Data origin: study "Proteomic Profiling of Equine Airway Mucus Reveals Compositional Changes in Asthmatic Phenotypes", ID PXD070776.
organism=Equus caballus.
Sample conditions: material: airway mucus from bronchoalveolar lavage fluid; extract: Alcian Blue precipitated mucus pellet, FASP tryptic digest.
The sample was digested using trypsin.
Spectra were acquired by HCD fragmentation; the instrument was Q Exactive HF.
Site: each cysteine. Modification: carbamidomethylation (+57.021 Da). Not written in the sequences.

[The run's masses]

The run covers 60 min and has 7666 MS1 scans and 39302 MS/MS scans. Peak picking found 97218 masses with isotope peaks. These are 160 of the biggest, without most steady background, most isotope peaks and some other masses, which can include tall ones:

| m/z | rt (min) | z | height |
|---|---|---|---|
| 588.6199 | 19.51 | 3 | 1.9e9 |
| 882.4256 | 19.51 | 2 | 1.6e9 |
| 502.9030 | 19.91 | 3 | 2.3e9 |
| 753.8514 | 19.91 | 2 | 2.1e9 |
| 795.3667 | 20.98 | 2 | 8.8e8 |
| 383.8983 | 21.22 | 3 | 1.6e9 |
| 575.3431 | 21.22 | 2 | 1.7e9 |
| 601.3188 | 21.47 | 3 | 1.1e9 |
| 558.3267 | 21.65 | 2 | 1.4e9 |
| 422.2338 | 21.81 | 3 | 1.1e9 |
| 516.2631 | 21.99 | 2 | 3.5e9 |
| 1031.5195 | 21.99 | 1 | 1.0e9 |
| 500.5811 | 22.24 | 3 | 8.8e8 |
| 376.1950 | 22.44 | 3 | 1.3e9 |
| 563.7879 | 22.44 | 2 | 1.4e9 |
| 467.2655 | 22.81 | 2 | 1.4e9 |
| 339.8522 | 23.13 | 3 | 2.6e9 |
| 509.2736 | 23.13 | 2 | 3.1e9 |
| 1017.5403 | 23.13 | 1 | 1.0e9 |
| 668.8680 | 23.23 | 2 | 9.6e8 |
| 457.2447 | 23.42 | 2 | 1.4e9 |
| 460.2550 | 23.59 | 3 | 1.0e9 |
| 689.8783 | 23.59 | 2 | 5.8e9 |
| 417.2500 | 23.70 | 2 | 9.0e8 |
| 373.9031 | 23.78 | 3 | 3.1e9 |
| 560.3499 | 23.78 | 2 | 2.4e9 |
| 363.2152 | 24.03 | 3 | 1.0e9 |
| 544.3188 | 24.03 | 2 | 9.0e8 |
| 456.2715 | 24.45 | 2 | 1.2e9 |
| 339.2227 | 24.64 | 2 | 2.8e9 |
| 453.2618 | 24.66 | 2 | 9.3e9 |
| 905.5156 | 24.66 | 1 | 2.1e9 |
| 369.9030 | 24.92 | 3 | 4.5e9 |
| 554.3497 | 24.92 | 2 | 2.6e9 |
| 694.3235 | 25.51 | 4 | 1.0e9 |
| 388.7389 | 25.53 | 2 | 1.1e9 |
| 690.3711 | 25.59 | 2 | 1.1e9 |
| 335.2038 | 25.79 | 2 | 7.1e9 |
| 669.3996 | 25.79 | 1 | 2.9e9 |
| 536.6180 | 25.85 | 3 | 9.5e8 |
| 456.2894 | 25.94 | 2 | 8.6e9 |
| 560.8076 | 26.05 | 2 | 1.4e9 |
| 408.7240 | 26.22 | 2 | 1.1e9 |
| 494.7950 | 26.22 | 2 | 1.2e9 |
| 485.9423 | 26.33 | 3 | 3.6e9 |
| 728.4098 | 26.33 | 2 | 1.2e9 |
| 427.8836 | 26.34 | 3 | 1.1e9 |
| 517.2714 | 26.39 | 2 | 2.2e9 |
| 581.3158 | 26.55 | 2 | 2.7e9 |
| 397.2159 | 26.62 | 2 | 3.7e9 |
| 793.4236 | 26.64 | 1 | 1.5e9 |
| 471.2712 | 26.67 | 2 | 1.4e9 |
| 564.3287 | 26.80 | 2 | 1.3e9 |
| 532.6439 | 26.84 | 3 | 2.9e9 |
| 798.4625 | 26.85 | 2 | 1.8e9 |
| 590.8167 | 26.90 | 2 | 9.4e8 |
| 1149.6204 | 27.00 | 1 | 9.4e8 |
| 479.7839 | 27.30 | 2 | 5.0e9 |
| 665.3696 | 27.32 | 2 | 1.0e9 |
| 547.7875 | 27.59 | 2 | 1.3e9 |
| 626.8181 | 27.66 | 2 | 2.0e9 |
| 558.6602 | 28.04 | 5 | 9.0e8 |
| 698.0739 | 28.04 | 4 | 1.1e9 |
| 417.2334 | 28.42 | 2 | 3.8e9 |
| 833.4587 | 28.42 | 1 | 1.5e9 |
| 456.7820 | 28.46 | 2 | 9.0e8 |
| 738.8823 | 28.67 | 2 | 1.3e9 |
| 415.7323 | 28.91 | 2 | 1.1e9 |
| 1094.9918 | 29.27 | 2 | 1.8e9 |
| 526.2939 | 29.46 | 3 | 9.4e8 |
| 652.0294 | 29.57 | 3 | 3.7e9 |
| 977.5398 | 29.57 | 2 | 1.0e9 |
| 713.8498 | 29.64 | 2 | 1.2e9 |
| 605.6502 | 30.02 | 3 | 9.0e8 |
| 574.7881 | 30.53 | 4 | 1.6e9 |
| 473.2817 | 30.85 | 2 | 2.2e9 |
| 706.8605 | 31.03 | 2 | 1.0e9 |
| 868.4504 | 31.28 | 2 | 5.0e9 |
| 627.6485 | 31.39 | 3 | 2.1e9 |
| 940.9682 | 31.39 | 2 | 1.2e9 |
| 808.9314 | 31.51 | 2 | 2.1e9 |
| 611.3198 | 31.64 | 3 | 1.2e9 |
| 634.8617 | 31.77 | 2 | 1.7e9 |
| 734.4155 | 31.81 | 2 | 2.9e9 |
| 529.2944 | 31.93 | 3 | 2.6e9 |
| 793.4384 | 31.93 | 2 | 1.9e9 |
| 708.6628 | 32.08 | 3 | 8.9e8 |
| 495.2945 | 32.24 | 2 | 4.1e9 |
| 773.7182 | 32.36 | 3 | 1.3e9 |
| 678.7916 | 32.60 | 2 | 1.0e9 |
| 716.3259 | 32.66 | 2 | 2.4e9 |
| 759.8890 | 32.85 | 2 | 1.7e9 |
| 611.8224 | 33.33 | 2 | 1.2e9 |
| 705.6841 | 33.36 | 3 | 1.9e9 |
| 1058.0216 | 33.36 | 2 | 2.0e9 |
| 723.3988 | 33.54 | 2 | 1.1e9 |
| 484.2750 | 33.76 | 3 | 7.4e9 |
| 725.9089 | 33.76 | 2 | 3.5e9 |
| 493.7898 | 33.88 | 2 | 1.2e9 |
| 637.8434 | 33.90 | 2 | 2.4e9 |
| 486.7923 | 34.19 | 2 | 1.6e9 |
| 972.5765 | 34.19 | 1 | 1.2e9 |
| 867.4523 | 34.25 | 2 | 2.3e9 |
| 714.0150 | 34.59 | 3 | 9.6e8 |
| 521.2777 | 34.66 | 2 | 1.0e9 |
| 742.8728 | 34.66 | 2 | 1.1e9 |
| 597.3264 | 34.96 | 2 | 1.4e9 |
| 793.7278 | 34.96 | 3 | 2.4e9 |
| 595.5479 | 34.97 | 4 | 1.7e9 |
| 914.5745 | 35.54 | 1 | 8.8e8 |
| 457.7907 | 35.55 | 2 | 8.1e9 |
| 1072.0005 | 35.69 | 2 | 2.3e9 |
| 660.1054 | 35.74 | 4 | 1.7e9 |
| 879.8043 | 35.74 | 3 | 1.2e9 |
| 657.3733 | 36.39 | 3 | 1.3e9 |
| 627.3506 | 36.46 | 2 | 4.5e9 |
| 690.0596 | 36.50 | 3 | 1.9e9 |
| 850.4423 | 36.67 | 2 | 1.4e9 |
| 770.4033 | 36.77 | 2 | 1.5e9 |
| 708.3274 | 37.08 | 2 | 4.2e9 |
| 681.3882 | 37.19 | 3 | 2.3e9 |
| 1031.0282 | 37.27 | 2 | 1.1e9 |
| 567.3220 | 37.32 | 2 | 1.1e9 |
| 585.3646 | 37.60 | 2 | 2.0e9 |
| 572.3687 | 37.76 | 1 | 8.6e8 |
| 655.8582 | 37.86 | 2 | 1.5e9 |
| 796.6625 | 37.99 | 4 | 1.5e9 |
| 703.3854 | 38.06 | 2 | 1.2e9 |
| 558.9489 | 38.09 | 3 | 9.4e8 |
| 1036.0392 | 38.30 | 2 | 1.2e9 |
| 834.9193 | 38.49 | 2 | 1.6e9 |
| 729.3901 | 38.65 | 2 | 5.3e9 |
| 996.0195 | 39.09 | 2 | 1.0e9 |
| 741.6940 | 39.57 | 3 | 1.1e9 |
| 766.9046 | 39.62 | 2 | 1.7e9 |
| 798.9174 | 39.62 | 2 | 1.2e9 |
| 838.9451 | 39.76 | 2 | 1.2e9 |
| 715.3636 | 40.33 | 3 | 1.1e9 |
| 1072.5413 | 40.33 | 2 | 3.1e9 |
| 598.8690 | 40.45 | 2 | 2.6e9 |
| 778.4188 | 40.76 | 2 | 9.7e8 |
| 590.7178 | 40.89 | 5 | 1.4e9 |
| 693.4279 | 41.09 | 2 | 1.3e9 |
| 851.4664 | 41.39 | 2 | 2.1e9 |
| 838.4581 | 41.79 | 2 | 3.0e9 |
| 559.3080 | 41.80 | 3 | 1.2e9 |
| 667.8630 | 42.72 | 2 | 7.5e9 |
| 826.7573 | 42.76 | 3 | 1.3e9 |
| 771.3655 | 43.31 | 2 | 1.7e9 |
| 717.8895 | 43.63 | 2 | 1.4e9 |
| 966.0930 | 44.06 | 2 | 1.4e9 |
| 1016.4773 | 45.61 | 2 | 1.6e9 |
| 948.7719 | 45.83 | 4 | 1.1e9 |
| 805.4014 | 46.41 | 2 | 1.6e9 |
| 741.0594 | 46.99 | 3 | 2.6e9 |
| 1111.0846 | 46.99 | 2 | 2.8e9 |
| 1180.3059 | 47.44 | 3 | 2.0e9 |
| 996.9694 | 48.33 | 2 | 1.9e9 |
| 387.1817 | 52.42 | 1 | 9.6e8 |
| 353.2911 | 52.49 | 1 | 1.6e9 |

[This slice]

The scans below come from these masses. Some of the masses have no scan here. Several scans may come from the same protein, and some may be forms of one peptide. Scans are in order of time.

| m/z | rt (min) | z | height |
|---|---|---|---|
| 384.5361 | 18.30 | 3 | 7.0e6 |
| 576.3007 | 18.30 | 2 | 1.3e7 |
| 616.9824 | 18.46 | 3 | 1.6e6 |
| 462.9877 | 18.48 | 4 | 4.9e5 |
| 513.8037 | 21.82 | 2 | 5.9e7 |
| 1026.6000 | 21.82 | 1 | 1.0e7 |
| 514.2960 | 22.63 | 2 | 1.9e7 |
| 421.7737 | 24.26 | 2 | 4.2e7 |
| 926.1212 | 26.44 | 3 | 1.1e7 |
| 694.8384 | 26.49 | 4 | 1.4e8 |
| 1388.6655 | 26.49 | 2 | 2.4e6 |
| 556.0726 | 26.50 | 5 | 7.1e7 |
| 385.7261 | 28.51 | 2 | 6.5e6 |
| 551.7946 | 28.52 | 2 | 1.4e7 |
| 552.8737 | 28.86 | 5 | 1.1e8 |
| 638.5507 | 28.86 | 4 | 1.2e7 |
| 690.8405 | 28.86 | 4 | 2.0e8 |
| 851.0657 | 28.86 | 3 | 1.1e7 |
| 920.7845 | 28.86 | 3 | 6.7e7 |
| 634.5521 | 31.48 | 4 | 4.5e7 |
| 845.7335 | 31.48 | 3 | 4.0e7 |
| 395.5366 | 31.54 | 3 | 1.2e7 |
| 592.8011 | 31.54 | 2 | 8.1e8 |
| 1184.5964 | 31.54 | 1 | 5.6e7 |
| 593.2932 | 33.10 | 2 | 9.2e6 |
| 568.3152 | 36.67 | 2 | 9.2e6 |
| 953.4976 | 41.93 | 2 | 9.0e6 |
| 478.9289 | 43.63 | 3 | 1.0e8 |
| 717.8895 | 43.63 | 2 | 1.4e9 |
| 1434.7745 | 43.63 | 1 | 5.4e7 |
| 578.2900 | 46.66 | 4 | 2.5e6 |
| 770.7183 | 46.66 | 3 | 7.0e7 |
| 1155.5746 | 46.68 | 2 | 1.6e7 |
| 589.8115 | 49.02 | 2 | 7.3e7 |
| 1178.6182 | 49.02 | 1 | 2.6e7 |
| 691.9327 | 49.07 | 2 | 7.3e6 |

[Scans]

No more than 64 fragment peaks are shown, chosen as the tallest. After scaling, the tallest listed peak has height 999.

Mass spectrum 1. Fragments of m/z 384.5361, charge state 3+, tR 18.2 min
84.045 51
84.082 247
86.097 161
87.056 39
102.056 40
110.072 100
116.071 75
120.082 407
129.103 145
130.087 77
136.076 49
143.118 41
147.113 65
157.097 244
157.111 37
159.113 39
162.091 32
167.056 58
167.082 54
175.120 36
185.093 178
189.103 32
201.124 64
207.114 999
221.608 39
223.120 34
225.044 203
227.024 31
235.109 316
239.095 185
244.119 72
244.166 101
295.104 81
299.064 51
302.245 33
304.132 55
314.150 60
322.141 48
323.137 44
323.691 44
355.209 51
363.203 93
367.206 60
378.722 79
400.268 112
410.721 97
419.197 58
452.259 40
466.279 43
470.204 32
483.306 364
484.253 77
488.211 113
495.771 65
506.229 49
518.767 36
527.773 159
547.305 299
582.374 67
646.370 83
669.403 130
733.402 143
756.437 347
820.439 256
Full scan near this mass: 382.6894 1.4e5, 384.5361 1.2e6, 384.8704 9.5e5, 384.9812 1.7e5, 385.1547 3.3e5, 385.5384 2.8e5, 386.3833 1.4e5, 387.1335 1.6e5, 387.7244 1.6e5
Marked peaks: 147.11 -> y1, 244.17 -> y2, 400.27 -> y3, 547.31 -> y4, 646.37 -> y5, 323.69 -> y5²⁺, 733.40 -> y6, 367.21 -> y6²⁺, 820.44 -> y7, 410.72 -> y7²⁺, 484.25 -> y8²⁺, 527.77 -> y9²⁺, 185.09 -> b2, 419.20 -> b4, 506.23 -> b5, 129.10 -> y1-H2O, 130.09 -> y1-NH3, 483.31 -> y4-CH4SO, 582.37 -> y5-CH4SO, 669.40 -> y6-CH4SO, 756.44 -> y7-CH4SO, 378.72 -> y7-CH4SO²⁺, 452.26 -> y8-CH4SO²⁺, 495.77 -> y9-CH4SO²⁺, 518.77 -> y9-H2O²⁺, 167.08 -> b2-H2O, 314.15 -> b3-H2O, 488.21 -> b5-H2O, 157.10 -> a2, 363.20 -> prec-CH4SO³⁺, 304.13 -> internal SFS-H2O, 322.14 -> internal SFS, 84.08 -> imm. K-NH3, 120.08 -> imm. F
Peptide call: PSFSSVM[+15.9949]RPK
Confidence: 99%

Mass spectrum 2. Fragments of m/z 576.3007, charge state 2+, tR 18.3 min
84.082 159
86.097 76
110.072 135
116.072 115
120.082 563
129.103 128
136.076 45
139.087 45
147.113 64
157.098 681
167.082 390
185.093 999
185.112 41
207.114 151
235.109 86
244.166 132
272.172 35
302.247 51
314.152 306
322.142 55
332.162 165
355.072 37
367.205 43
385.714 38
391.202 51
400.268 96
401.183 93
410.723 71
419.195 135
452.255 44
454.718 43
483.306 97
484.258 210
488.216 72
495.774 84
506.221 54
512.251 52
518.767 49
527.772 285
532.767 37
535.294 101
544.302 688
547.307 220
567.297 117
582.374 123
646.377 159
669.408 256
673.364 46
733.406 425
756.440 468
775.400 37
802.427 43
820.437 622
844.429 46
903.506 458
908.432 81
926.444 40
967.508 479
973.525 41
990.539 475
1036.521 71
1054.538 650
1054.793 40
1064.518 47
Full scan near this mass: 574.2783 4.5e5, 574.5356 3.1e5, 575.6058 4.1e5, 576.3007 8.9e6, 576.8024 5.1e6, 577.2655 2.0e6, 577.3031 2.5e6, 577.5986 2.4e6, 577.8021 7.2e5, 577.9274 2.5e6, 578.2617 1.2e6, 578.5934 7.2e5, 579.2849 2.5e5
The same neutral mass as scan 1, in a different charge state and at about the same time. The peaks in common include scan 1's y4, y5, y6, y6²⁺, y7, y7²⁺, y8²⁺ and y9²⁺.
Marked peaks: 147.11 -> y1, 244.17 -> y2, 400.27 -> y3, 547.31 -> y4, 646.38 -> y5, 733.41 -> y6, 367.21 -> y6²⁺, 820.44 -> y7, 410.72 -> y7²⁺, 967.51 -> y8, 484.26 -> y8²⁺, 1054.54 -> y9, 527.77 -> y9²⁺, 185.09 -> b2, 332.16 -> b3, 419.20 -> b4, 506.22 -> b5, 908.43 -> b8, 454.72 -> b8²⁺, 129.10 -> y1-H2O, 483.31 -> y4-CH4SO, 582.37 -> y5-CH4SO, 669.41 -> y6-CH4SO, 756.44 -> y7-CH4SO, 802.43 -> y7-H2O, 903.51 -> y8-CH4SO, 452.26 -> y8-CH4SO²⁺, 990.54 -> y9-CH4SO, 1036.52 -> y9-H2O, 495.77 -> y9-CH4SO²⁺, 518.77 -> y9-H2O²⁺, 167.08 -> b2-H2O, 314.15 -> b3-H2O, 401.18 -> b4-H2O, 488.22 -> b5-H2O, 844.43 -> b8-CH4SO, 157.10 -> a2, 391.20 -> a4, 544.30 -> prec-CH4SO²⁺, 567.30 -> prec-H2O²⁺, 207.11 -> internal SF-CO, 235.11 -> internal SF, 322.14 -> internal SFS, 84.08 -> imm. K-NH3, 120.08 -> imm. F
Peptide call: PSFSSVM[+15.9949]RPK
Confidence: 99%

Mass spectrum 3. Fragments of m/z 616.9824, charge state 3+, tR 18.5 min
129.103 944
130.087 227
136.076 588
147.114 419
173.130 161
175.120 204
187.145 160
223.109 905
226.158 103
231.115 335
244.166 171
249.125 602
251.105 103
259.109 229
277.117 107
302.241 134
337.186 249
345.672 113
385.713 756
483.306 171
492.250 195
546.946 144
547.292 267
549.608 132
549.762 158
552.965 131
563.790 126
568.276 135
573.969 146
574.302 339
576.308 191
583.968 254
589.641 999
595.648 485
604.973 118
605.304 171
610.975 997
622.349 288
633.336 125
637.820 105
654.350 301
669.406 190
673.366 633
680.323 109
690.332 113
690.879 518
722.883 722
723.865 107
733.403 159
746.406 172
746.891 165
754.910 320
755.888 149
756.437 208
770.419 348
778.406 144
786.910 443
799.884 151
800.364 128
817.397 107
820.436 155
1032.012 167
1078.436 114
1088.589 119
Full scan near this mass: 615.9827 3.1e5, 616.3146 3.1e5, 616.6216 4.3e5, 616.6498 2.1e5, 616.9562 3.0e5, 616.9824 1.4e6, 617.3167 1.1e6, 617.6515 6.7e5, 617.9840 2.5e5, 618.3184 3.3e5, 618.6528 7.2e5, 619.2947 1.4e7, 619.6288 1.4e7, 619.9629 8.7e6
Relative to scan 2, this peptide measures about 697.34 Da heavier. The peaks in common include that scan's y1, y2, y6 and y7.
Marked peaks: 147.11 -> y1, 244.17 -> y2, 547.29 -> y4, 733.40 -> y6, 820.44 -> y7, 576.31 -> y10²⁺, 654.35 -> y11²⁺, 722.88 -> y12²⁺, 786.91 -> y13²⁺, 573.97 -> y14³⁺, 277.12 -> b2, 129.10 -> y1-H2O, 130.09 -> y1-NH3, 226.16 -> y2-H2O, 483.31 -> y4-CH4SO, 669.41 -> y6-CH4SO, 756.44 -> y7-CH4SO, 622.35 -> y11-CH4SO²⁺, 690.88 -> y12-CH4SO²⁺, 754.91 -> y13-CH4SO²⁺, 778.41 -> y13-NH3²⁺, 259.11 -> b2-H2O, 680.32 -> b5-H2O, 549.76 -> b9-H2O²⁺, 249.13 -> a2, 595.65 -> prec-CH4SO³⁺, 610.98 -> prec-H2O³⁺
Peptide call: EFQHRPSFSSVM[+15.9949]RPK
Confidence: 99%

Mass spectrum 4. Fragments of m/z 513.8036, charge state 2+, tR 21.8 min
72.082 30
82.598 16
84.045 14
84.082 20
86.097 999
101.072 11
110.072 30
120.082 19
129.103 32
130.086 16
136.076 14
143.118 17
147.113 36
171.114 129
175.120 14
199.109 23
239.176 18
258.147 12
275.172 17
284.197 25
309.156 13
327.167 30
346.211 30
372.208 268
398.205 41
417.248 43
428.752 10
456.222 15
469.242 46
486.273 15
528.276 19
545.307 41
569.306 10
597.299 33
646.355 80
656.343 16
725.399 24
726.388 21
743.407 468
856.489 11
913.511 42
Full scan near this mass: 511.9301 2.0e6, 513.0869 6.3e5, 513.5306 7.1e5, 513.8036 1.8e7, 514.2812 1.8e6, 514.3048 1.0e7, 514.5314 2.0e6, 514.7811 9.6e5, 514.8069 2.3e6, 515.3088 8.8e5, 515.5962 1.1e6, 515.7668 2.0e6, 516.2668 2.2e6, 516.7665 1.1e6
Marked peaks: 147.11 -> y1, 275.17 -> y2, 346.21 -> y3, 417.25 -> y4, 545.31 -> y5, 646.36 -> y6, 743.41 -> y7, 372.21 -> y7²⁺, 856.49 -> y8, 428.75 -> y8²⁺, 913.51 -> y9, 171.11 -> b2, 284.20 -> b3, 129.10 -> y1-H2O, 130.09 -> y1-NH3, 258.15 -> y2-NH3, 528.28 -> y5-NH3, 725.40 -> y7-H2O, 726.39 -> y7-NH3, 143.12 -> a2, 199.11 -> internal PT, 309.16 -> internal PTQ-H2O, 327.17 -> internal PTQ, 398.21 -> internal PTQA, 469.24 -> internal PTQAA, 597.30 -> internal PTQAAQ, 84.05 -> imm. Q-NH3, 84.08 -> imm. K-NH3, 86.10 -> imm. L/I, 101.07 -> imm. Q
Peptide call: IGIPTQAAQK
Confidence: 99%

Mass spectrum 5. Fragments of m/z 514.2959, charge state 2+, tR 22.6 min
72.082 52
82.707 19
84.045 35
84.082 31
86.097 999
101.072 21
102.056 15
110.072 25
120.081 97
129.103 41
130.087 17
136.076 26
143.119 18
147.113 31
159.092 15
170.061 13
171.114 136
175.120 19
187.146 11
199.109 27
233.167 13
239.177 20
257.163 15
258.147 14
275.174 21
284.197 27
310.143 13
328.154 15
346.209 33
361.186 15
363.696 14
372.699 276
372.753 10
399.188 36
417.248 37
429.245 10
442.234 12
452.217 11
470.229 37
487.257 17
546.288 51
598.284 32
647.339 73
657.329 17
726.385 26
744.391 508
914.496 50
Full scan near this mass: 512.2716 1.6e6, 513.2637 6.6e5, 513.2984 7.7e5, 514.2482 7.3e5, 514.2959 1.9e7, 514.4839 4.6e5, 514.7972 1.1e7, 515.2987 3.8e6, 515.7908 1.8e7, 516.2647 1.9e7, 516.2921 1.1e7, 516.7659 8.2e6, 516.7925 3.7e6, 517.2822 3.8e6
Against scan 4, this peptide measures about 0.98 Da heavier. The peaks in common include scan 4's b2, b3, y1, y2, y3 and y4. Moved by the same mass, divided by the ion's charge: that scan's y5 to 546.29, y6 to 647.34, y7 to 744.39, y7²⁺ to 372.70, y8²⁺ to 429.25.
Marked peaks: 147.11 -> y1, 275.17 -> y2, 346.21 -> y3, 417.25 -> y4, 546.29 -> y5, 647.34 -> y6, 744.39 -> y7, 372.70 -> y7²⁺, 429.25 -> y8²⁺, 914.50 -> y9, 171.11 -> b2, 284.20 -> b3, 129.10 -> y1-H2O, 130.09 -> y1-NH3, 257.16 -> y2-H2O, 258.15 -> y2-NH3, 726.39 -> y7-H2O, 363.70 -> y7-H2O²⁺, 143.12 -> a2, 199.11 -> internal PT, 310.14 -> internal PTQ[+0.9840]-H2O, 328.15 -> internal PTQ[+0.9840], 399.19 -> internal PTQ[+0.9840]A, 470.23 -> internal PTQ[+0.9840]AA, 598.28 -> internal PTQ[+0.9840]AAQ, 84.05 -> imm. Q-NH3, 84.08 -> imm. K-NH3, 86.10 -> imm. L/I, 101.07 -> imm. Q
Peptide call: IGIPTQ[+0.9840]AAQK
Confidence: 99%

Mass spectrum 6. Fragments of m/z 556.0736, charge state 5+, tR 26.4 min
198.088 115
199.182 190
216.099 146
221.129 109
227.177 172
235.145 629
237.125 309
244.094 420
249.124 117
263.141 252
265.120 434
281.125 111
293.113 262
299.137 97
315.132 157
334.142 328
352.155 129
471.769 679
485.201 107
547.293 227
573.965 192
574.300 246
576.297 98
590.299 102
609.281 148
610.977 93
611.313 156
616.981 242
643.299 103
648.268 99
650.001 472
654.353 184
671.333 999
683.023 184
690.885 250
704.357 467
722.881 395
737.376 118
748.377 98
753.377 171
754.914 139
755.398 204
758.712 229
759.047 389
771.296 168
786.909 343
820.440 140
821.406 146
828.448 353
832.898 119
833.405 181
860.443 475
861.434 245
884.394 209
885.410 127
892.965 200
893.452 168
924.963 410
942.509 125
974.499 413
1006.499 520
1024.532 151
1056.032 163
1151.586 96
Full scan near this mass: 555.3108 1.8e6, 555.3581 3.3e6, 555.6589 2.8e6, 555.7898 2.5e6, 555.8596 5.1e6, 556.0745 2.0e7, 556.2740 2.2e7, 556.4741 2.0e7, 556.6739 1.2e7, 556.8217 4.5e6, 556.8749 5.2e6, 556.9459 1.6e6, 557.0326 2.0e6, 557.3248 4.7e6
Relative to scan 3, this peptide measures about 927.41 Da heavier. Recurring here: scan 3's y7, y10²⁺, y11²⁺, y12²⁺, y13²⁺ and y14³⁺.
Marked peaks: 820.44 -> y7, 1151.59 -> y10, 576.30 -> y10²⁺, 654.35 -> y11²⁺, 722.88 -> y12²⁺, 786.91 -> y13²⁺, 860.44 -> y14²⁺, 573.97 -> y14³⁺, 924.96 -> y15²⁺, 616.98 -> y15³⁺, 1006.50 -> y16²⁺, 671.33 -> y16³⁺, 1056.03 -> y17²⁺, 704.36 -> y17³⁺, 758.71 -> y18³⁺, 821.41 -> y20³⁺, 244.09 -> b3, 315.13 -> b4, 690.89 -> y12-CH4SO²⁺, 754.91 -> y13-CH4SO²⁺, 828.45 -> y14-CH4SO²⁺, 892.97 -> y15-CH4SO²⁺, 974.50 -> y16-CH4SO²⁺, 485.20 -> b6-H2O, 648.27 -> b7-H2O, 216.10 -> a3, 235.15 -> internal YV-CO, 237.13 -> internal TY-CO, 263.14 -> internal YV, 265.12 -> internal TY, 293.11 -> internal YE, 334.14 -> internal SVM[+15.9949], 352.16 -> internal STY, 574.30 -> y14³⁺ iso1, 759.05 -> y18³⁺ iso1
Peptide call: DAGASTYVYEFQHRPSFSSVM[+15.9949]RPK
Confidence: 99%

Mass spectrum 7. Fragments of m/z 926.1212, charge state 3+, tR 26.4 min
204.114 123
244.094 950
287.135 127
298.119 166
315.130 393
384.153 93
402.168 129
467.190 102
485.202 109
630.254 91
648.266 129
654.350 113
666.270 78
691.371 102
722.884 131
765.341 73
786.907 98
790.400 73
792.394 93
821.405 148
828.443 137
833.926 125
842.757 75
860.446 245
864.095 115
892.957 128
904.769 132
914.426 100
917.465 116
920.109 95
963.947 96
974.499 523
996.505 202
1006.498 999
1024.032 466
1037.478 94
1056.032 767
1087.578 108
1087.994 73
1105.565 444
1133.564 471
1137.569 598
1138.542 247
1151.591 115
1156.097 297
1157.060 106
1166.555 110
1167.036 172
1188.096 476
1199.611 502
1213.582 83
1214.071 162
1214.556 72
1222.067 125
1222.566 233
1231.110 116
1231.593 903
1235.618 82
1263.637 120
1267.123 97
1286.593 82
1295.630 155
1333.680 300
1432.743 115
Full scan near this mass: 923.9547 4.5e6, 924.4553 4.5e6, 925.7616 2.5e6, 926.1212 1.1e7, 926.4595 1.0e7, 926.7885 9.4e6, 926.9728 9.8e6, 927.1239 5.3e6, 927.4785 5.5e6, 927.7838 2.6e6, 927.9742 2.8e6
The same neutral mass as scan 6, at another charge and at about the same time. Recurring here: scan 6's b4, y10, y11²⁺, y12²⁺, y13²⁺, y14²⁺, y16²⁺ and y17²⁺.
Marked peaks: 1151.59 -> y10, 654.35 -> y11²⁺, 722.88 -> y12²⁺, 786.91 -> y13²⁺, 860.45 -> y14²⁺, 1006.50 -> y16²⁺, 1056.03 -> y17²⁺, 1137.57 -> y18²⁺, 1188.10 -> y19²⁺, 1231.59 -> y20²⁺, 1267.12 -> y21²⁺, 1295.63 -> y22²⁺, 864.10 -> y22³⁺, 244.09 -> b3, 315.13 -> b4, 402.17 -> b5, 666.27 -> b7, 765.34 -> b8, 1133.56 -> y10-H2O, 828.44 -> y14-CH4SO²⁺, 974.50 -> y16-CH4SO²⁺, 1024.03 -> y17-CH4SO²⁺, 1105.57 -> y18-CH4SO²⁺, 1199.61 -> y20-CH4SO²⁺, 1263.64 -> y22-CH4SO²⁺, 384.15 -> b5-H2O, 485.20 -> b6-H2O, 648.27 -> b7-H2O, 287.14 -> a4, 920.11 -> prec-H2O³⁺
Peptide call: DAGASTYVYEFQHRPSFSSVM[+15.9949]RPK
Confidence: 90%

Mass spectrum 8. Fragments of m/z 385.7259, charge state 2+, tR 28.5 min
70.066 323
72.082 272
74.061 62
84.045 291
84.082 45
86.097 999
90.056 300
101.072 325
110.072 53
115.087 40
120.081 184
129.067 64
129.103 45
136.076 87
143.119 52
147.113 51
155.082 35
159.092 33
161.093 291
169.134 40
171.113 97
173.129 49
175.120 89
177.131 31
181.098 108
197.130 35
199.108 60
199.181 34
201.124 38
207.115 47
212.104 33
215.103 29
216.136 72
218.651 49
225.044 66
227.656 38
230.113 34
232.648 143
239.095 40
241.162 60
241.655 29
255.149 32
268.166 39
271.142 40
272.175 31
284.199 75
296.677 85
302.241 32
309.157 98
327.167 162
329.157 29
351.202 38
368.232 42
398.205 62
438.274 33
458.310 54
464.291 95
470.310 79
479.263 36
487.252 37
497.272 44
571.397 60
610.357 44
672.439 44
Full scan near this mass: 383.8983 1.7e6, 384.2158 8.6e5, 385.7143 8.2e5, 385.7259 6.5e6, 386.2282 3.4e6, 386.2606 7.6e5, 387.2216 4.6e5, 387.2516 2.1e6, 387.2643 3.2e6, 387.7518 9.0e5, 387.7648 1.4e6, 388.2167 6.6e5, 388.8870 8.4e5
Compared with scan 4, this peptide measures about 256.16 Da lighter. Shared peaks include that scan's b2 and b3. Shifted by that mass: that scan's y3 to 90.06 (y1 here), y4 to 161.09 (y2 here), y7 to 487.25 (y5 here).
Marked peaks: 90.06 -> y1, 161.09 -> y2, 487.25 -> y5, 171.11 -> b2, 284.20 -> b3, 610.36 -> b6, 271.14 -> y3-H2O, 464.29 -> b5-H2O, 143.12 -> a2, 268.17 -> internal GIP, 309.16 -> internal PTQ-H2O, 327.17 -> internal PTQ, 398.21 -> internal PTQA, 70.07 -> imm. P, 74.06 -> imm. T, 84.05 -> imm. Q-NH3, 86.10 -> imm. L/I, 101.07 -> imm. Q
Peptide call: IGIPTQAA
Confidence: 90%

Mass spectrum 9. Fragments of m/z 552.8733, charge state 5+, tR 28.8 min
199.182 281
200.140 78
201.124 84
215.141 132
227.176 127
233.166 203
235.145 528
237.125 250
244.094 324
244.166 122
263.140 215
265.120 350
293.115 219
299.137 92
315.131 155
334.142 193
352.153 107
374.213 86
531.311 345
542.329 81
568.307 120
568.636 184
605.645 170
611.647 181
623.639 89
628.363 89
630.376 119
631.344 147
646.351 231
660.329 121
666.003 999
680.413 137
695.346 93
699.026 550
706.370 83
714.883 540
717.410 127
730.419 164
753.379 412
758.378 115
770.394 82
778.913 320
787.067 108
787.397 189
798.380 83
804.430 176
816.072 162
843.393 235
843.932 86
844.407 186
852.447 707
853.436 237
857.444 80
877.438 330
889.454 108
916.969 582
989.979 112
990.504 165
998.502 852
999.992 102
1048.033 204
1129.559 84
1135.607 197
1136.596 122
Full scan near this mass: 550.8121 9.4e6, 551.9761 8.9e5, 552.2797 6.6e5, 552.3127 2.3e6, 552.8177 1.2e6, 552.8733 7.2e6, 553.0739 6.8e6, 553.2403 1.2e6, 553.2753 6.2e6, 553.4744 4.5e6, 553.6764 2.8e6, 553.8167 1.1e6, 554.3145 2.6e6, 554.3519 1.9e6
Relative to scan 6, this peptide measures about 16.00 Da lighter. The peaks in common include that scan's b3 and b4. Moved by the same mass, divided by the ion's charge: that scan's y10 to 1135.61, y10²⁺ to 568.31, y11²⁺ to 646.35, y12²⁺ to 714.88, y13²⁺ to 778.91.
Marked peaks: 244.17 -> y2, 531.31 -> y4, 630.38 -> y5, 717.41 -> y6, 1135.61 -> y10, 568.31 -> y10²⁺, 646.35 -> y11²⁺, 714.88 -> y12²⁺, 778.91 -> y13²⁺, 852.45 -> y14²⁺, 568.64 -> y14³⁺, 916.97 -> y15²⁺, 611.65 -> y15³⁺, 998.50 -> y16²⁺, 666.00 -> y16³⁺, 1048.03 -> y17²⁺, 699.03 -> y17³⁺, 1129.56 -> y18²⁺, 753.38 -> y18³⁺, 787.07 -> y19³⁺, 816.07 -> y20³⁺, 244.09 -> b3, 315.13 -> b4, 706.37 -> y12-NH3²⁺, 770.39 -> y13-NH3²⁺, 843.93 -> y14-NH3²⁺, 989.98 -> y16-NH3²⁺, 235.15 -> internal YV-CO, 237.13 -> internal TY-CO, 263.14 -> internal YV, 265.12 -> internal TY, 293.12 -> internal YE, 334.14 -> internal STY-H2O, 352.15 -> internal STY, 787.40 -> y19³⁺ iso1
Peptide call: DAGASTYVYEFQHRPSFSSVMRPK
Confidence: 99%

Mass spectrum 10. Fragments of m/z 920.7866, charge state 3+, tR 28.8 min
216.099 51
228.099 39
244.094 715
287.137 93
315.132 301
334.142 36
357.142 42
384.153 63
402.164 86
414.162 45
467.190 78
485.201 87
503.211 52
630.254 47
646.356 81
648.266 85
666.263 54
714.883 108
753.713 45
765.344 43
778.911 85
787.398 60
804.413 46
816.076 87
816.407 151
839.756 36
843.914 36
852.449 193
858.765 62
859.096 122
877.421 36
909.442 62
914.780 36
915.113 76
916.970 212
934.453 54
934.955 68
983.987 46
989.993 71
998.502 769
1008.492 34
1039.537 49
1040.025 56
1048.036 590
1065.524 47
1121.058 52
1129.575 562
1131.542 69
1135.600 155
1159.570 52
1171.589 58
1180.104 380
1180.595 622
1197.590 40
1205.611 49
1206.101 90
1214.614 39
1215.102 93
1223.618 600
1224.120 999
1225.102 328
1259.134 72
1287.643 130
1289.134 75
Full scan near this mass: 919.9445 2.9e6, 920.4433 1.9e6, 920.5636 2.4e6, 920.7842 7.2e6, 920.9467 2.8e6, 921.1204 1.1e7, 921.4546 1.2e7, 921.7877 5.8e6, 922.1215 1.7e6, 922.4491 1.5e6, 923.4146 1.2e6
Same neutral mass as scan 9, in a different charge state and at about the same time. The peaks in common include that scan's y11²⁺, y12²⁺, y13²⁺, y14²⁺, y15²⁺, y16²⁺, y17²⁺ and y18²⁺.
Marked peaks: 1135.60 -> y10, 646.36 -> y11²⁺, 714.88 -> y12²⁺, 778.91 -> y13²⁺, 852.45 -> y14²⁺, 916.97 -> y15²⁺, 998.50 -> y16²⁺, 1048.04 -> y17²⁺, 1129.58 -> y18²⁺, 1180.10 -> y19²⁺, 1223.62 -> y20²⁺, 1259.13 -> y21²⁺, 839.76 -> y21³⁺, 1287.64 -> y22²⁺, 858.77 -> y22³⁺, 244.09 -> b3, 315.13 -> b4, 402.16 -> b5, 503.21 -> b6, 765.34 -> b8, 989.99 -> y16-NH3²⁺, 1039.54 -> y17-NH3²⁺, 1121.06 -> y18-NH3²⁺, 1171.59 -> y19-NH3²⁺, 1214.61 -> y20-H2O²⁺, 1215.10 -> y20-NH3²⁺, 384.15 -> b5-H2O, 485.20 -> b6-H2O, 648.27 -> b7-H2O, 216.10 -> a3, 287.14 -> a4, 914.78 -> prec-H2O³⁺, 915.11 -> prec-NH3³⁺, 859.10 -> y22³⁺ iso1, 1224.12 -> y20²⁺ iso1
Peptide call: DAGASTYVYEFQHRPSFSSVMRPK
Confidence: 99%

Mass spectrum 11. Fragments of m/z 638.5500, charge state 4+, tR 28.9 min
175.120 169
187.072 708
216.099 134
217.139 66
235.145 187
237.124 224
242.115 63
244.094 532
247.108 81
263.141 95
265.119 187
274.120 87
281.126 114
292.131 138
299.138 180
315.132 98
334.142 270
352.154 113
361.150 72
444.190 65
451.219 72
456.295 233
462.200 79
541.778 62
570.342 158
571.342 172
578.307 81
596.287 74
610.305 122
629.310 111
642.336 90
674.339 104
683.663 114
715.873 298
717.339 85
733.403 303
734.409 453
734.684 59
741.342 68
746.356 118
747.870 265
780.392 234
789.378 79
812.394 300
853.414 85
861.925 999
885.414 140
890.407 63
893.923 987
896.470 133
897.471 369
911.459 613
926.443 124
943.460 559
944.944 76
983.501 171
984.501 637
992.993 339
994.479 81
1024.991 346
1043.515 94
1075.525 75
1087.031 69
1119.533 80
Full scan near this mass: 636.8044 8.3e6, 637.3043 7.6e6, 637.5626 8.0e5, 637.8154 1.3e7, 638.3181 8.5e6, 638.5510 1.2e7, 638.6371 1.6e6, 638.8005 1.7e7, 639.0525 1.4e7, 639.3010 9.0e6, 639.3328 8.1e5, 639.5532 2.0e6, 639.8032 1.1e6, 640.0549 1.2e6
Against scan 6, this peptide measures about 225.16 Da lighter. Shared peaks include scan 6's b3 and b4. Shifted by that mass, divided by the ion's charge: that scan's y10 to 926.44 (y8 here), y11²⁺ to 541.78 (y9²⁺ here), y12²⁺ to 610.31 (y10²⁺ here), y13²⁺ to 674.34 (y11²⁺ here), y14²⁺ to 747.87 (y12²⁺ here).
Marked peaks: 175.12 -> y1, 926.44 -> y8, 541.78 -> y9²⁺, 610.31 -> y10²⁺, 674.34 -> y11²⁺, 747.87 -> y12²⁺, 812.39 -> y13²⁺, 893.92 -> y14²⁺, 596.29 -> y14³⁺, 943.46 -> y15²⁺, 629.31 -> y15³⁺, 1024.99 -> y16²⁺, 683.66 -> y16³⁺, 1075.53 -> y17²⁺, 717.34 -> y17³⁺, 746.36 -> y18³⁺, 187.07 -> b2, 244.09 -> b3, 315.13 -> b4, 578.31 -> y10-CH4SO²⁺, 642.34 -> y11-CH4SO²⁺, 715.87 -> y12-CH4SO²⁺, 780.39 -> y13-CH4SO²⁺, 861.93 -> y14-CH4SO²⁺, 885.41 -> y14-NH3²⁺, 911.46 -> y15-CH4SO²⁺, 992.99 -> y16-CH4SO²⁺, 1043.52 -> y17-CH4SO²⁺, 216.10 -> a3, 334.14 -> internal STY-H2O, 352.15 -> internal STY, 451.22 -> internal STYV
Peptide call: DAGASTYVYEFQHRPSFSSVM[+15.9949]R
Confidence: 90%
Could also be: DAGASTYVYEFQHRP[+15.9949]SFSSVMR (prob. 10%)
Positional isomers that this scan does not fully resolve.

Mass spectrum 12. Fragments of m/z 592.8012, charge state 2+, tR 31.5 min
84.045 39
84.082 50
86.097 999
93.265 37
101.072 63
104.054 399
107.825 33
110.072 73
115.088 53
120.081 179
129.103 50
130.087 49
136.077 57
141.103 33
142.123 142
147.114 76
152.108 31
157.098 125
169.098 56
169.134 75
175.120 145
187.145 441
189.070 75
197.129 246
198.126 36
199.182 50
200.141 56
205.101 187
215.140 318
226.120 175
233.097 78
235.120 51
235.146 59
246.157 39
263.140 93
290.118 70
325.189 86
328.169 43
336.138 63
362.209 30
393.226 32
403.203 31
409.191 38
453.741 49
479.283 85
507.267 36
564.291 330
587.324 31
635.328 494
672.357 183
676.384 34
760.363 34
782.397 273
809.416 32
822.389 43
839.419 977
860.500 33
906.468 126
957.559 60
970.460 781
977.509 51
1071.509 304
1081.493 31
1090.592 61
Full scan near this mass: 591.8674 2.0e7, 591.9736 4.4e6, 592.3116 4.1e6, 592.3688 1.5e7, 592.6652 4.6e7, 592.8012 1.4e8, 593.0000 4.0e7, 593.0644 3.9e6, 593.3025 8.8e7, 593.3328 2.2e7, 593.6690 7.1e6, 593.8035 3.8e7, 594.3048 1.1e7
Marked peaks: 175.12 -> y1, 246.16 -> y2, 393.23 -> y3, 507.27 -> y4, 564.29 -> y5, 635.33 -> y6, 782.40 -> y7, 839.42 -> y8, 970.46 -> y9, 1071.51 -> y10, 215.14 -> b2, 403.20 -> b4, 822.39 -> y8-NH3, 197.13 -> b2-H2O, 328.17 -> b3-H2O, 187.15 -> a2, 189.07 -> internal MG, 205.10 -> internal TM-CO, 233.10 -> internal TM, 290.12 -> internal TMG, 336.14 -> internal MGF, 86.10 -> imm. L/I, 104.05 -> imm. M, 120.08 -> imm. F
Peptide call: ITMGFAGNFAR
Confidence: 99%

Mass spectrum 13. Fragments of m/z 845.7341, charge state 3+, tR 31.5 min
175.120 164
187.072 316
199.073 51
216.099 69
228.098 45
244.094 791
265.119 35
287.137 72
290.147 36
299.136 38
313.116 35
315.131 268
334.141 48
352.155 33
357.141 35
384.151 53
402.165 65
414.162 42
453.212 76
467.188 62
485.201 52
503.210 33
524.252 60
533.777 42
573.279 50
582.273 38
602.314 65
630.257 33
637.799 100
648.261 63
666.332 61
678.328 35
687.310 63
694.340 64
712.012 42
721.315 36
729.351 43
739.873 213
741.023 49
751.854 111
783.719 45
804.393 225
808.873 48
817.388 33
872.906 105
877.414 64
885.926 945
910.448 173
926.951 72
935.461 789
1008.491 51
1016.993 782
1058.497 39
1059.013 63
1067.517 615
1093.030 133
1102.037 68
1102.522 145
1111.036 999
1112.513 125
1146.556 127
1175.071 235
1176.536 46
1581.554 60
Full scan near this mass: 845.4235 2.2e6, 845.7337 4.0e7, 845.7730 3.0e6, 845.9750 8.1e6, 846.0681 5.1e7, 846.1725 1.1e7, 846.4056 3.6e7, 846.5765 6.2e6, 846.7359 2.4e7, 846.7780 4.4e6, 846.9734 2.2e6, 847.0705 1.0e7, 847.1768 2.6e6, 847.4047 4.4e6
Against scan 11, the neutral mass is about 15.99 Da lighter. Shared peaks include that scan's b2, b3, b4 and y1. Moved by the same mass, divided by the ion's charge: that scan's y8 to 910.45, y9²⁺ to 533.78, y10²⁺ to 602.31, y11²⁺ to 666.33, y12²⁺ to 739.87.
Marked peaks: 175.12 -> y1, 290.15 -> y5²⁺, 910.45 -> y8, 533.78 -> y9²⁺, 602.31 -> y10²⁺, 666.33 -> y11²⁺, 739.87 -> y12²⁺, 804.39 -> y13²⁺, 885.93 -> y14²⁺, 935.46 -> y15²⁺, 1016.99 -> y16²⁺, 1067.52 -> y17²⁺, 1111.04 -> y18²⁺, 1146.56 -> y19²⁺, 1175.07 -> y20²⁺, 187.07 -> b2, 244.09 -> b3, 315.13 -> b4, 402.17 -> b5, 503.21 -> b6, 877.41 -> y14-NH3²⁺, 926.95 -> y15-NH3²⁺, 1059.01 -> y17-NH3²⁺, 1102.04 -> y18-H2O²⁺, 1102.52 -> y18-NH3²⁺, 384.15 -> b5-H2O, 485.20 -> b6-H2O, 648.26 -> b7-H2O, 216.10 -> a3, 287.14 -> a4, 265.12 -> internal TY
Peptide call: DAGASTYVYEFQHRPSFSSVMR
Confidence: 99%

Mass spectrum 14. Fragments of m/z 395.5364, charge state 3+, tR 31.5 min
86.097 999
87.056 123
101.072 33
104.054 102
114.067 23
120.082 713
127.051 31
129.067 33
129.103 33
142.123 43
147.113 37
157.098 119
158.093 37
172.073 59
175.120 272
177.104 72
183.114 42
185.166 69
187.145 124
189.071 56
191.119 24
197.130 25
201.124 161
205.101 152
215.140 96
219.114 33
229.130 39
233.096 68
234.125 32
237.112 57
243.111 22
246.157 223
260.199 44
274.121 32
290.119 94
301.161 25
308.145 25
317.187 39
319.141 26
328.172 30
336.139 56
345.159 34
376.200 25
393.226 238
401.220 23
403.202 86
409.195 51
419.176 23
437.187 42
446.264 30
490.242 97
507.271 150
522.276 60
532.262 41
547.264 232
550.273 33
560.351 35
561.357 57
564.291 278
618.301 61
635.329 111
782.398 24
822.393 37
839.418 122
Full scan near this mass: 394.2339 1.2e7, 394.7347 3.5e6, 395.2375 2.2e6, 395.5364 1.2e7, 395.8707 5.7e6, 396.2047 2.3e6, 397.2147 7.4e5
Same neutral mass as scan 12, in a different charge state and at about the same time. The peaks in common include that scan's y1, y2, y3, y4, y5, y6, y7 and y8.
Marked peaks: 175.12 -> y1, 246.16 -> y2, 393.23 -> y3, 507.27 -> y4, 564.29 -> y5, 635.33 -> y6, 782.40 -> y7, 839.42 -> y8, 215.14 -> b2, 403.20 -> b4, 550.27 -> b5, 158.09 -> y1-NH3, 229.13 -> y2-NH3, 376.20 -> y3-NH3, 490.24 -> y4-NH3, 547.26 -> y5-NH3, 618.30 -> y6-NH3, 822.39 -> y8-NH3, 197.13 -> b2-H2O, 328.17 -> b3-H2O, 532.26 -> b5-H2O, 187.15 -> a2, 522.28 -> a5, 101.07 -> internal AG-CO, 129.07 -> internal AG, 172.07 -> internal GN, 189.07 -> internal MG, 191.12 -> internal FA-CO, 205.10 -> internal TM-CO, 219.11 -> internal FA, 233.10 -> internal TM, 243.11 -> internal AGN, 290.12 -> internal TMG, 319.14 -> internal GNF, 336.14 -> internal MGF, 437.19 -> internal TMGF, 86.10 -> imm. L/I, 87.06 -> imm. N, 104.05 -> imm. M, 120.08 -> imm. F
Peptide call: ITMGFAGNFAR
Confidence: 99%

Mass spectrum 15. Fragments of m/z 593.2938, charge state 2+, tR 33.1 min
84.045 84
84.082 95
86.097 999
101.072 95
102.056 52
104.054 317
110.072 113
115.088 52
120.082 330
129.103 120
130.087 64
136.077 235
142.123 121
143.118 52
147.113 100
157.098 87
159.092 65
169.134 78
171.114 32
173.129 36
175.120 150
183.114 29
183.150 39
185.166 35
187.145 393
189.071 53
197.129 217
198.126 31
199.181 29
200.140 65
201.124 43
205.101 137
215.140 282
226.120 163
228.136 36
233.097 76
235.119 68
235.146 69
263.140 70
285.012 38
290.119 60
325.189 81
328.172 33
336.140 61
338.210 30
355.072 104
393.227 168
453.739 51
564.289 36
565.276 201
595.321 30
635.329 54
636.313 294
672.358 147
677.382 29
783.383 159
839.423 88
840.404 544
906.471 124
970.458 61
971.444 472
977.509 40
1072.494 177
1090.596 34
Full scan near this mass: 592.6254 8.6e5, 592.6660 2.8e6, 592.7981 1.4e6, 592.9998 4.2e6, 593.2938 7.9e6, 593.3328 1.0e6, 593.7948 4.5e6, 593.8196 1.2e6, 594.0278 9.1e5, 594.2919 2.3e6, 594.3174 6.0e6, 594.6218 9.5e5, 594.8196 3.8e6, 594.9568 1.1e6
Relative to scan 12, the neutral mass is about 0.99 Da heavier. The peaks in common include that scan's b2, y1 and y3. Shifted by that mass: that scan's y5 to 565.28, y6 to 636.31, y7 to 783.38, y8 to 840.40, y9 to 971.44.
Marked peaks: 175.12 -> y1, 393.23 -> y3, 565.28 -> y5, 636.31 -> y6, 783.38 -> y7, 840.40 -> y8, 971.44 -> y9, 1072.49 -> y10, 215.14 -> b2, 197.13 -> b2-H2O, 328.17 -> b3-H2O, 187.15 -> a2, 189.07 -> internal MG, 205.10 -> internal TM-CO, 233.10 -> internal TM, 290.12 -> internal TMG, 336.14 -> internal MGF, 86.10 -> imm. L/I, 104.05 -> imm. M, 120.08 -> imm. F
Peptide call: ITMGFAGN[+0.9840]FAR
Confidence: 98%

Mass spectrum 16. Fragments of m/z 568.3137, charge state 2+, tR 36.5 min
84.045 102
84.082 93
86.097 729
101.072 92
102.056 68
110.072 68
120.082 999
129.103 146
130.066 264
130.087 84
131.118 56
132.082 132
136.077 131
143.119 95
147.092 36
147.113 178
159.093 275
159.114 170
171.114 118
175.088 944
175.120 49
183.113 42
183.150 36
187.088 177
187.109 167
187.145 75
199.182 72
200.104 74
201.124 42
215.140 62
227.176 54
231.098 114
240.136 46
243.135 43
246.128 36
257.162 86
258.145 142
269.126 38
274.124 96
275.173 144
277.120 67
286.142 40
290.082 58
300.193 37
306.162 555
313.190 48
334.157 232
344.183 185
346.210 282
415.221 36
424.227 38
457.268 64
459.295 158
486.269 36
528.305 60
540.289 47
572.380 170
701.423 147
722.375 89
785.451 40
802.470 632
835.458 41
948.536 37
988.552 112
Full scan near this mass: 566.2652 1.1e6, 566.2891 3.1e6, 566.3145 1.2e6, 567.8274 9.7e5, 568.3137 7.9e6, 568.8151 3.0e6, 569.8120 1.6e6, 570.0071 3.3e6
Marked peaks: 147.11 -> y1, 275.17 -> y2, 346.21 -> y3, 459.30 -> y4, 572.38 -> y5, 701.42 -> y6, 802.47 -> y7, 988.55 -> y8, 334.16 -> b2, 129.10 -> y1-H2O, 130.09 -> y1-NH3, 257.16 -> y2-H2O, 258.15 -> y2-NH3, 785.45 -> y7-NH3, 486.27 -> y8-NH3²⁺, 306.16 -> a2, 199.18 -> internal LL-CO, 200.10 -> internal AQ, 215.14 -> internal EL-CO, 227.18 -> internal LL, 231.10 -> internal TE, 243.14 -> internal EL, 313.19 -> internal LAQ, 344.18 -> internal TEL, 457.27 -> internal TELL, 84.05 -> imm. E-H2O, 84.08 -> imm. K-NH3, 86.10 -> imm. L/I, 101.07 -> imm. Q, 102.06 -> imm. E, 120.08 -> imm. F, 159.09 -> imm. W
Peptide call: FWTELLAQK
Confidence: 99%

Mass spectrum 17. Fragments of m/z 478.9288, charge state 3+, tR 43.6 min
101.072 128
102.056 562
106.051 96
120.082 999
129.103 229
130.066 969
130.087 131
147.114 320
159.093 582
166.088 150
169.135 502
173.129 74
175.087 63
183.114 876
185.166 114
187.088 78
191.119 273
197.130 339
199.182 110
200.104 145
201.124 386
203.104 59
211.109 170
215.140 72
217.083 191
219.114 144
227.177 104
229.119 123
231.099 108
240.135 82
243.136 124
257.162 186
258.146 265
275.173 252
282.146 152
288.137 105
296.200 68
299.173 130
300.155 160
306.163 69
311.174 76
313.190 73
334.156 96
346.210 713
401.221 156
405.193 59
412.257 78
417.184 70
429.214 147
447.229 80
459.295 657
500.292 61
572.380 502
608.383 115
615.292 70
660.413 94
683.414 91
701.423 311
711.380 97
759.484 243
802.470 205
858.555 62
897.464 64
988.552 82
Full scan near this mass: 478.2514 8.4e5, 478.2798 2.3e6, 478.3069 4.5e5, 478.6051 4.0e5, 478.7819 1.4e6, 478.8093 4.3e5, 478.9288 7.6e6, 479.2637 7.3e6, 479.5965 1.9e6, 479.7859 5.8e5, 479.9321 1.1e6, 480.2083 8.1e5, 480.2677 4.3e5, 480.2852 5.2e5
Against scan 16, this peptide measures about 299.15 Da heavier. Shared peaks include that scan's y1, y2, y3, y4, y5, y6, y7 and y8.
Marked peaks: 147.11 -> y1, 275.17 -> y2, 346.21 -> y3, 459.30 -> y4, 572.38 -> y5, 701.42 -> y6, 802.47 -> y7, 988.55 -> y8, 229.12 -> b2, 300.16 -> b3, 447.23 -> b4, 129.10 -> y1-H2O, 130.09 -> y1-NH3, 257.16 -> y2-H2O, 258.15 -> y2-NH3, 683.41 -> y6-H2O, 211.11 -> b2-H2O, 282.15 -> b3-H2O, 429.21 -> b4-H2O, 615.29 -> b5-H2O, 102.06 -> a1, 201.12 -> a2, 191.12 -> internal AF-CO, 199.18 -> internal LL-CO, 200.10 -> internal AQ, 203.10 -> internal TE-CO, 215.14 -> internal EL-CO, 219.11 -> internal AF, 227.18 -> internal LL, 231.10 -> internal TE, 243.14 -> internal EL, 288.14 -> internal WT, 306.16 -> internal FW-CO, 313.19 -> internal LAQ, 334.16 -> internal FW, 405.19 -> internal AFW, 101.07 -> imm. Q, 120.08 -> imm. F, 159.09 -> imm. W
Peptide call: EVAFWTELLAQK
Confidence: 99%

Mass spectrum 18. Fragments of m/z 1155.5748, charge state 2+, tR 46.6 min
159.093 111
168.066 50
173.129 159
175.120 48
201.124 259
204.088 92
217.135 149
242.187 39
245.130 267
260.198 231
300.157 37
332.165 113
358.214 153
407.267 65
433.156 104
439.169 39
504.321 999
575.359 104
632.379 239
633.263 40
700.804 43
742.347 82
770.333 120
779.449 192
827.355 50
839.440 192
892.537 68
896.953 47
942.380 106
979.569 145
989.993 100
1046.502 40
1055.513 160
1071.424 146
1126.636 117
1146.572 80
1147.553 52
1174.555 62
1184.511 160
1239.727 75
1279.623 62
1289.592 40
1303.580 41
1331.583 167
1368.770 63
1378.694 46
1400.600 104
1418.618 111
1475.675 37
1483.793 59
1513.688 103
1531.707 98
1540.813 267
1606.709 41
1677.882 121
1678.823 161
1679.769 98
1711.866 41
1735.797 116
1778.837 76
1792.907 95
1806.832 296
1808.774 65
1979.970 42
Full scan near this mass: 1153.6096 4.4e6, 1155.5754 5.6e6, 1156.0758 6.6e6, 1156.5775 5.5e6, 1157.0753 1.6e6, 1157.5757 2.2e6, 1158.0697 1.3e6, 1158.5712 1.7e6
Marked peaks: 260.20 -> y2, 407.27 -> y3, 504.32 -> y4, 575.36 -> y5, 632.38 -> y6, 779.45 -> y7, 892.54 -> y8, 979.57 -> y9, 1126.64 -> y10, 1239.73 -> y11, 1368.77 -> y12, 1483.79 -> y13, 1540.81 -> y14, 1677.88 -> y15, 839.44 -> y15²⁺, 1792.91 -> y16, 896.95 -> y16²⁺, 989.99 -> y17²⁺, 1055.51 -> y18²⁺, 201.12 -> b2, 332.17 -> b3, 770.33 -> b6, 827.36 -> b7, 942.38 -> b8, 1071.42 -> b9, 1184.51 -> b10, 1331.58 -> b11, 1418.62 -> b12, 1531.71 -> b13, 1735.80 -> b15, 1806.83 -> b16, 242.19 -> y2-H2O, 1046.50 -> y18-H2O²⁺, 1400.60 -> b12-H2O, 700.80 -> b12-H2O²⁺, 1513.69 -> b13-H2O, 173.13 -> a2, 1303.58 -> a11, 1778.84 -> a16, 1146.57 -> prec-H2O²⁺, 217.14 -> internal PF-CO, 245.13 -> internal PF, 358.21 -> internal PFL, 433.16 -> internal MWD, 159.09 -> imm. W
Peptide call: TVMWDHGDELFSLFGAPFLK
Confidence: 99%

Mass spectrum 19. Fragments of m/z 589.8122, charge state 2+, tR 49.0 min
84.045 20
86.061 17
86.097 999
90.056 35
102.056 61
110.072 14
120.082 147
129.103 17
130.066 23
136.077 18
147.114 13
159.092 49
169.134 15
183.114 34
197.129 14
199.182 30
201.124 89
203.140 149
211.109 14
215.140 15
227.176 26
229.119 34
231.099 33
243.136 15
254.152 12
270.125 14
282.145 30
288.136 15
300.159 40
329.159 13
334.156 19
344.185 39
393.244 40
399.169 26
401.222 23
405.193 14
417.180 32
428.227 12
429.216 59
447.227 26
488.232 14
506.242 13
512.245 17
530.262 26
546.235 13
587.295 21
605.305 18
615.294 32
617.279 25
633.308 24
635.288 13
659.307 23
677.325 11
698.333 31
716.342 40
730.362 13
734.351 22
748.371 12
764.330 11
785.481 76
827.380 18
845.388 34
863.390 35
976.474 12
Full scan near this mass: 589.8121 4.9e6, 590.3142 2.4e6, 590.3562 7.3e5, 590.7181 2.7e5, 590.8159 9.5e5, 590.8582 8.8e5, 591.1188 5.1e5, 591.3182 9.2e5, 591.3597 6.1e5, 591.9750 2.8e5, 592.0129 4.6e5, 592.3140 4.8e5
Compared with scan 17, this peptide measures about 256.15 Da lighter. Shared peaks include that scan's b2, b3 and b4. Shifted by that mass: that scan's y3 to 90.06 (y1 here), y4 to 203.14 (y2 here).
Marked peaks: 90.06 -> y1, 203.14 -> y2, 229.12 -> b2, 300.16 -> b3, 447.23 -> b4, 633.31 -> b5, 734.35 -> b6, 863.39 -> b7, 976.47 -> b8, 211.11 -> b2-H2O, 282.15 -> b3-H2O, 429.22 -> b4-H2O, 615.29 -> b5-H2O, 716.34 -> b6-H2O, 845.39 -> b7-H2O, 102.06 -> a1, 201.12 -> a2, 199.18 -> internal LL-CO, 215.14 -> internal EL-CO, 227.18 -> internal LL, 231.10 -> internal TE, 243.14 -> internal EL, 270.13 -> internal WT-H2O, 288.14 -> internal WT, 334.16 -> internal FW, 344.19 -> internal TEL, 399.17 -> internal WTE-H2O, 405.19 -> internal AFW, 417.18 -> internal WTE, 506.24 -> internal AFWT, 530.26 -> internal WTEL, 84.05 -> imm. E-H2O, 86.10 -> imm. L/I, 120.08 -> imm. F, 159.09 -> imm. W
Peptide call: EVAFWTELLA
Confidence: 99%

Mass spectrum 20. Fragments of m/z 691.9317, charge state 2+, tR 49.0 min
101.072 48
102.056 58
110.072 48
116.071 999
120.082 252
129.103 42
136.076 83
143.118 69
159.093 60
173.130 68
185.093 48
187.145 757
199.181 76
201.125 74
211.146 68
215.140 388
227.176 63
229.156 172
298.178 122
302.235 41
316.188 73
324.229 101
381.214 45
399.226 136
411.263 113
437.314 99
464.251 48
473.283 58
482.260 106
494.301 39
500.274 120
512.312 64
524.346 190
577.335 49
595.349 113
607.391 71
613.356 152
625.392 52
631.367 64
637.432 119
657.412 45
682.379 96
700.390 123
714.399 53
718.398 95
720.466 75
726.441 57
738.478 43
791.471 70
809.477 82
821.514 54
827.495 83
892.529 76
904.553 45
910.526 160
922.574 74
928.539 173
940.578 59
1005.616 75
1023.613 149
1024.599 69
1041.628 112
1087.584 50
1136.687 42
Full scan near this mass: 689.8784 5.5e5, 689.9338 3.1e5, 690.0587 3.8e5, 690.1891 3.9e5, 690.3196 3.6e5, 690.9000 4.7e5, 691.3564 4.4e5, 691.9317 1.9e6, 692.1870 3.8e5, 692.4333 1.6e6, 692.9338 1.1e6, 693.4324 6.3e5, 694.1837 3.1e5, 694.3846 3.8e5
Marked peaks: 116.07 -> y1, 229.16 -> y2, 215.14 -> b2, 316.19 -> b3, 631.37 -> b6, 718.40 -> b7, 928.54 -> b9, 1041.63 -> b10, 211.15 -> y2-H2O, 324.23 -> y3-H2O, 437.31 -> y4-H2O, 298.18 -> b3-H2O, 399.23 -> b4-H2O, 500.27 -> b5-H2O, 613.36 -> b6-H2O, 700.39 -> b7-H2O, 910.53 -> b9-H2O, 1023.61 -> b10-H2O, 1136.69 -> b11-H2O, 187.15 -> a2, 173.13 -> internal IS-CO, 185.09 -> internal SP, 199.18 -> internal LL-CO, 201.13 -> internal IS, 227.18 -> internal LL, 411.26 -> internal ISPL
Peptide call: TITTTISPLLLIP
Confidence: 99%

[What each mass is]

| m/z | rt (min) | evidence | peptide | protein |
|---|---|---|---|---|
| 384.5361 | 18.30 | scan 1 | PSFSSVM[+15.9949]RPK | Carboxylic ester hydrolase (A0A9L0SFT5) |
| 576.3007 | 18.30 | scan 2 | PSFSSVM[+15.9949]RPK | Carboxylic ester hydrolase (A0A9L0SFT5) |
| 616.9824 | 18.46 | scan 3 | EFQHRPSFSSVM[+15.9949]RPK | Carboxylic ester hydrolase (A0A9L0SFT5) |
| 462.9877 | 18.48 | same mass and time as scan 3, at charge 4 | EFQHRPSFSSVM[+15.9949]RPK | Carboxylic ester hydrolase (A0A9L0SFT5) |
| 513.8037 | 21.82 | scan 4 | IGIPTQAAQK | Carboxylic ester hydrolase (A0A9L0SFT5) |
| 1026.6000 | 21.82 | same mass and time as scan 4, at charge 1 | IGIPTQAAQK | Carboxylic ester hydrolase (A0A9L0SFT5) |
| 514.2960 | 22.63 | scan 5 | IGIPTQ[+0.9840]AAQK | Carboxylic ester hydrolase (A0A9L0SFT5) |
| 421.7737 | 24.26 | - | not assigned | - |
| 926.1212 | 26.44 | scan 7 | DAGASTYVYEFQHRPSFSSVM[+15.9949]RPK | Carboxylic ester hydrolase (A0A9L0SFT5) |
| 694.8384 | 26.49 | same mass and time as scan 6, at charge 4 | DAGASTYVYEFQHRPSFSSVM[+15.9949]RPK | Carboxylic ester hydrolase (A0A9L0SFT5) |
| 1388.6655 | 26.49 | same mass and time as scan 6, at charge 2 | DAGASTYVYEFQHRPSFSSVM[+15.9949]RPK | Carboxylic ester hydrolase (A0A9L0SFT5) |
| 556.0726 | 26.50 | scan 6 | DAGASTYVYEFQHRPSFSSVM[+15.9949]RPK | Carboxylic ester hydrolase (A0A9L0SFT5) |
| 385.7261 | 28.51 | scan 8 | IGIPTQAA | Carboxylic ester hydrolase (A0A9L0SFT5) |
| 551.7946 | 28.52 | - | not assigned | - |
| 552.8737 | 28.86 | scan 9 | DAGASTYVYEFQHRPSFSSVMRPK | Carboxylic ester hydrolase (A0A9L0SFT5) |
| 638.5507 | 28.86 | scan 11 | DAGASTYVYEFQHRPSFSSVM[+15.9949]R (site uncertain) | Carboxylic ester hydrolase (A0A9L0SFT5) |
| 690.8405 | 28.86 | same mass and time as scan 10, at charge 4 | DAGASTYVYEFQHRPSFSSVMRPK | Carboxylic ester hydrolase (A0A9L0SFT5) |
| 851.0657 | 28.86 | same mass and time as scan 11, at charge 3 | DAGASTYVYEFQHRPSFSSVM[+15.9949]R (site uncertain) | Carboxylic ester hydrolase (A0A9L0SFT5) |
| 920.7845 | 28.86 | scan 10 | DAGASTYVYEFQHRPSFSSVMRPK | Carboxylic ester hydrolase (A0A9L0SFT5) |
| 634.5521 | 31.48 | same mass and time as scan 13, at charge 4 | DAGASTYVYEFQHRPSFSSVMR | Carboxylic ester hydrolase (A0A9L0SFT5) |
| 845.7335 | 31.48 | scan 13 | DAGASTYVYEFQHRPSFSSVMR | Carboxylic ester hydrolase (A0A9L0SFT5) |
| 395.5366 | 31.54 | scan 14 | ITMGFAGNFAR | Carboxylic ester hydrolase (A0A9L0SFT5) |
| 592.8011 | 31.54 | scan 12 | ITMGFAGNFAR | Carboxylic ester hydrolase (A0A9L0SFT5) |
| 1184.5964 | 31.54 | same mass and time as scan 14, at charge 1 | ITMGFAGNFAR | Carboxylic ester hydrolase (A0A9L0SFT5) |
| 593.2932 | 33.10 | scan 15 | ITMGFAGN[+0.9840]FAR | Carboxylic ester hydrolase (A0A9L0SFT5) |
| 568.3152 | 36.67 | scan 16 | FWTELLAQK | Carboxylic ester hydrolase (A0A9L0SFT5) |
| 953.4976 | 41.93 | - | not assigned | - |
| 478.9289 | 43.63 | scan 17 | EVAFWTELLAQK | Carboxylic ester hydrolase (A0A9L0SFT5) |
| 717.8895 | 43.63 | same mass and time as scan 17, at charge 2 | EVAFWTELLAQK | Carboxylic ester hydrolase (A0A9L0SFT5) |
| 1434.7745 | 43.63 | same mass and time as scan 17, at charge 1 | EVAFWTELLAQK | Carboxylic ester hydrolase (A0A9L0SFT5) |
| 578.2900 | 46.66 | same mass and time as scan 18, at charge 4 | TVMWDHGDELFSLFGAPFLK | Carboxylic ester hydrolase (A0A9L0SFT5) |
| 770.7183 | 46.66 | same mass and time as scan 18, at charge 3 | TVMWDHGDELFSLFGAPFLK | Carboxylic ester hydrolase (A0A9L0SFT5) |
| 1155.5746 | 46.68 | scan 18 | TVMWDHGDELFSLFGAPFLK | Carboxylic ester hydrolase (A0A9L0SFT5) |
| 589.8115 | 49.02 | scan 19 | EVAFWTELLA | Carboxylic ester hydrolase (A0A9L0SFT5) |
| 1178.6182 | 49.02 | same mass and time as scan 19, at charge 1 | EVAFWTELLA | Carboxylic ester hydrolase (A0A9L0SFT5) |
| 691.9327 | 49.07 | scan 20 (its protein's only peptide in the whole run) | TITTTISPLLLIP | ALOX5AP (rests on one peptide) |

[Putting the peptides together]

- Scans 1, 2, 3, 4, 5, 6, 7, 8, 9, 10, 11, 12, 13, 14, 15, 16, 17, 18 and 19: 11 peptides of Carboxylic ester hydrolase (LOC100050685, A0A9L0SFT5). These scans cover residues 425-468, 481-491, 515-524 and 529-540 of its 550 residues.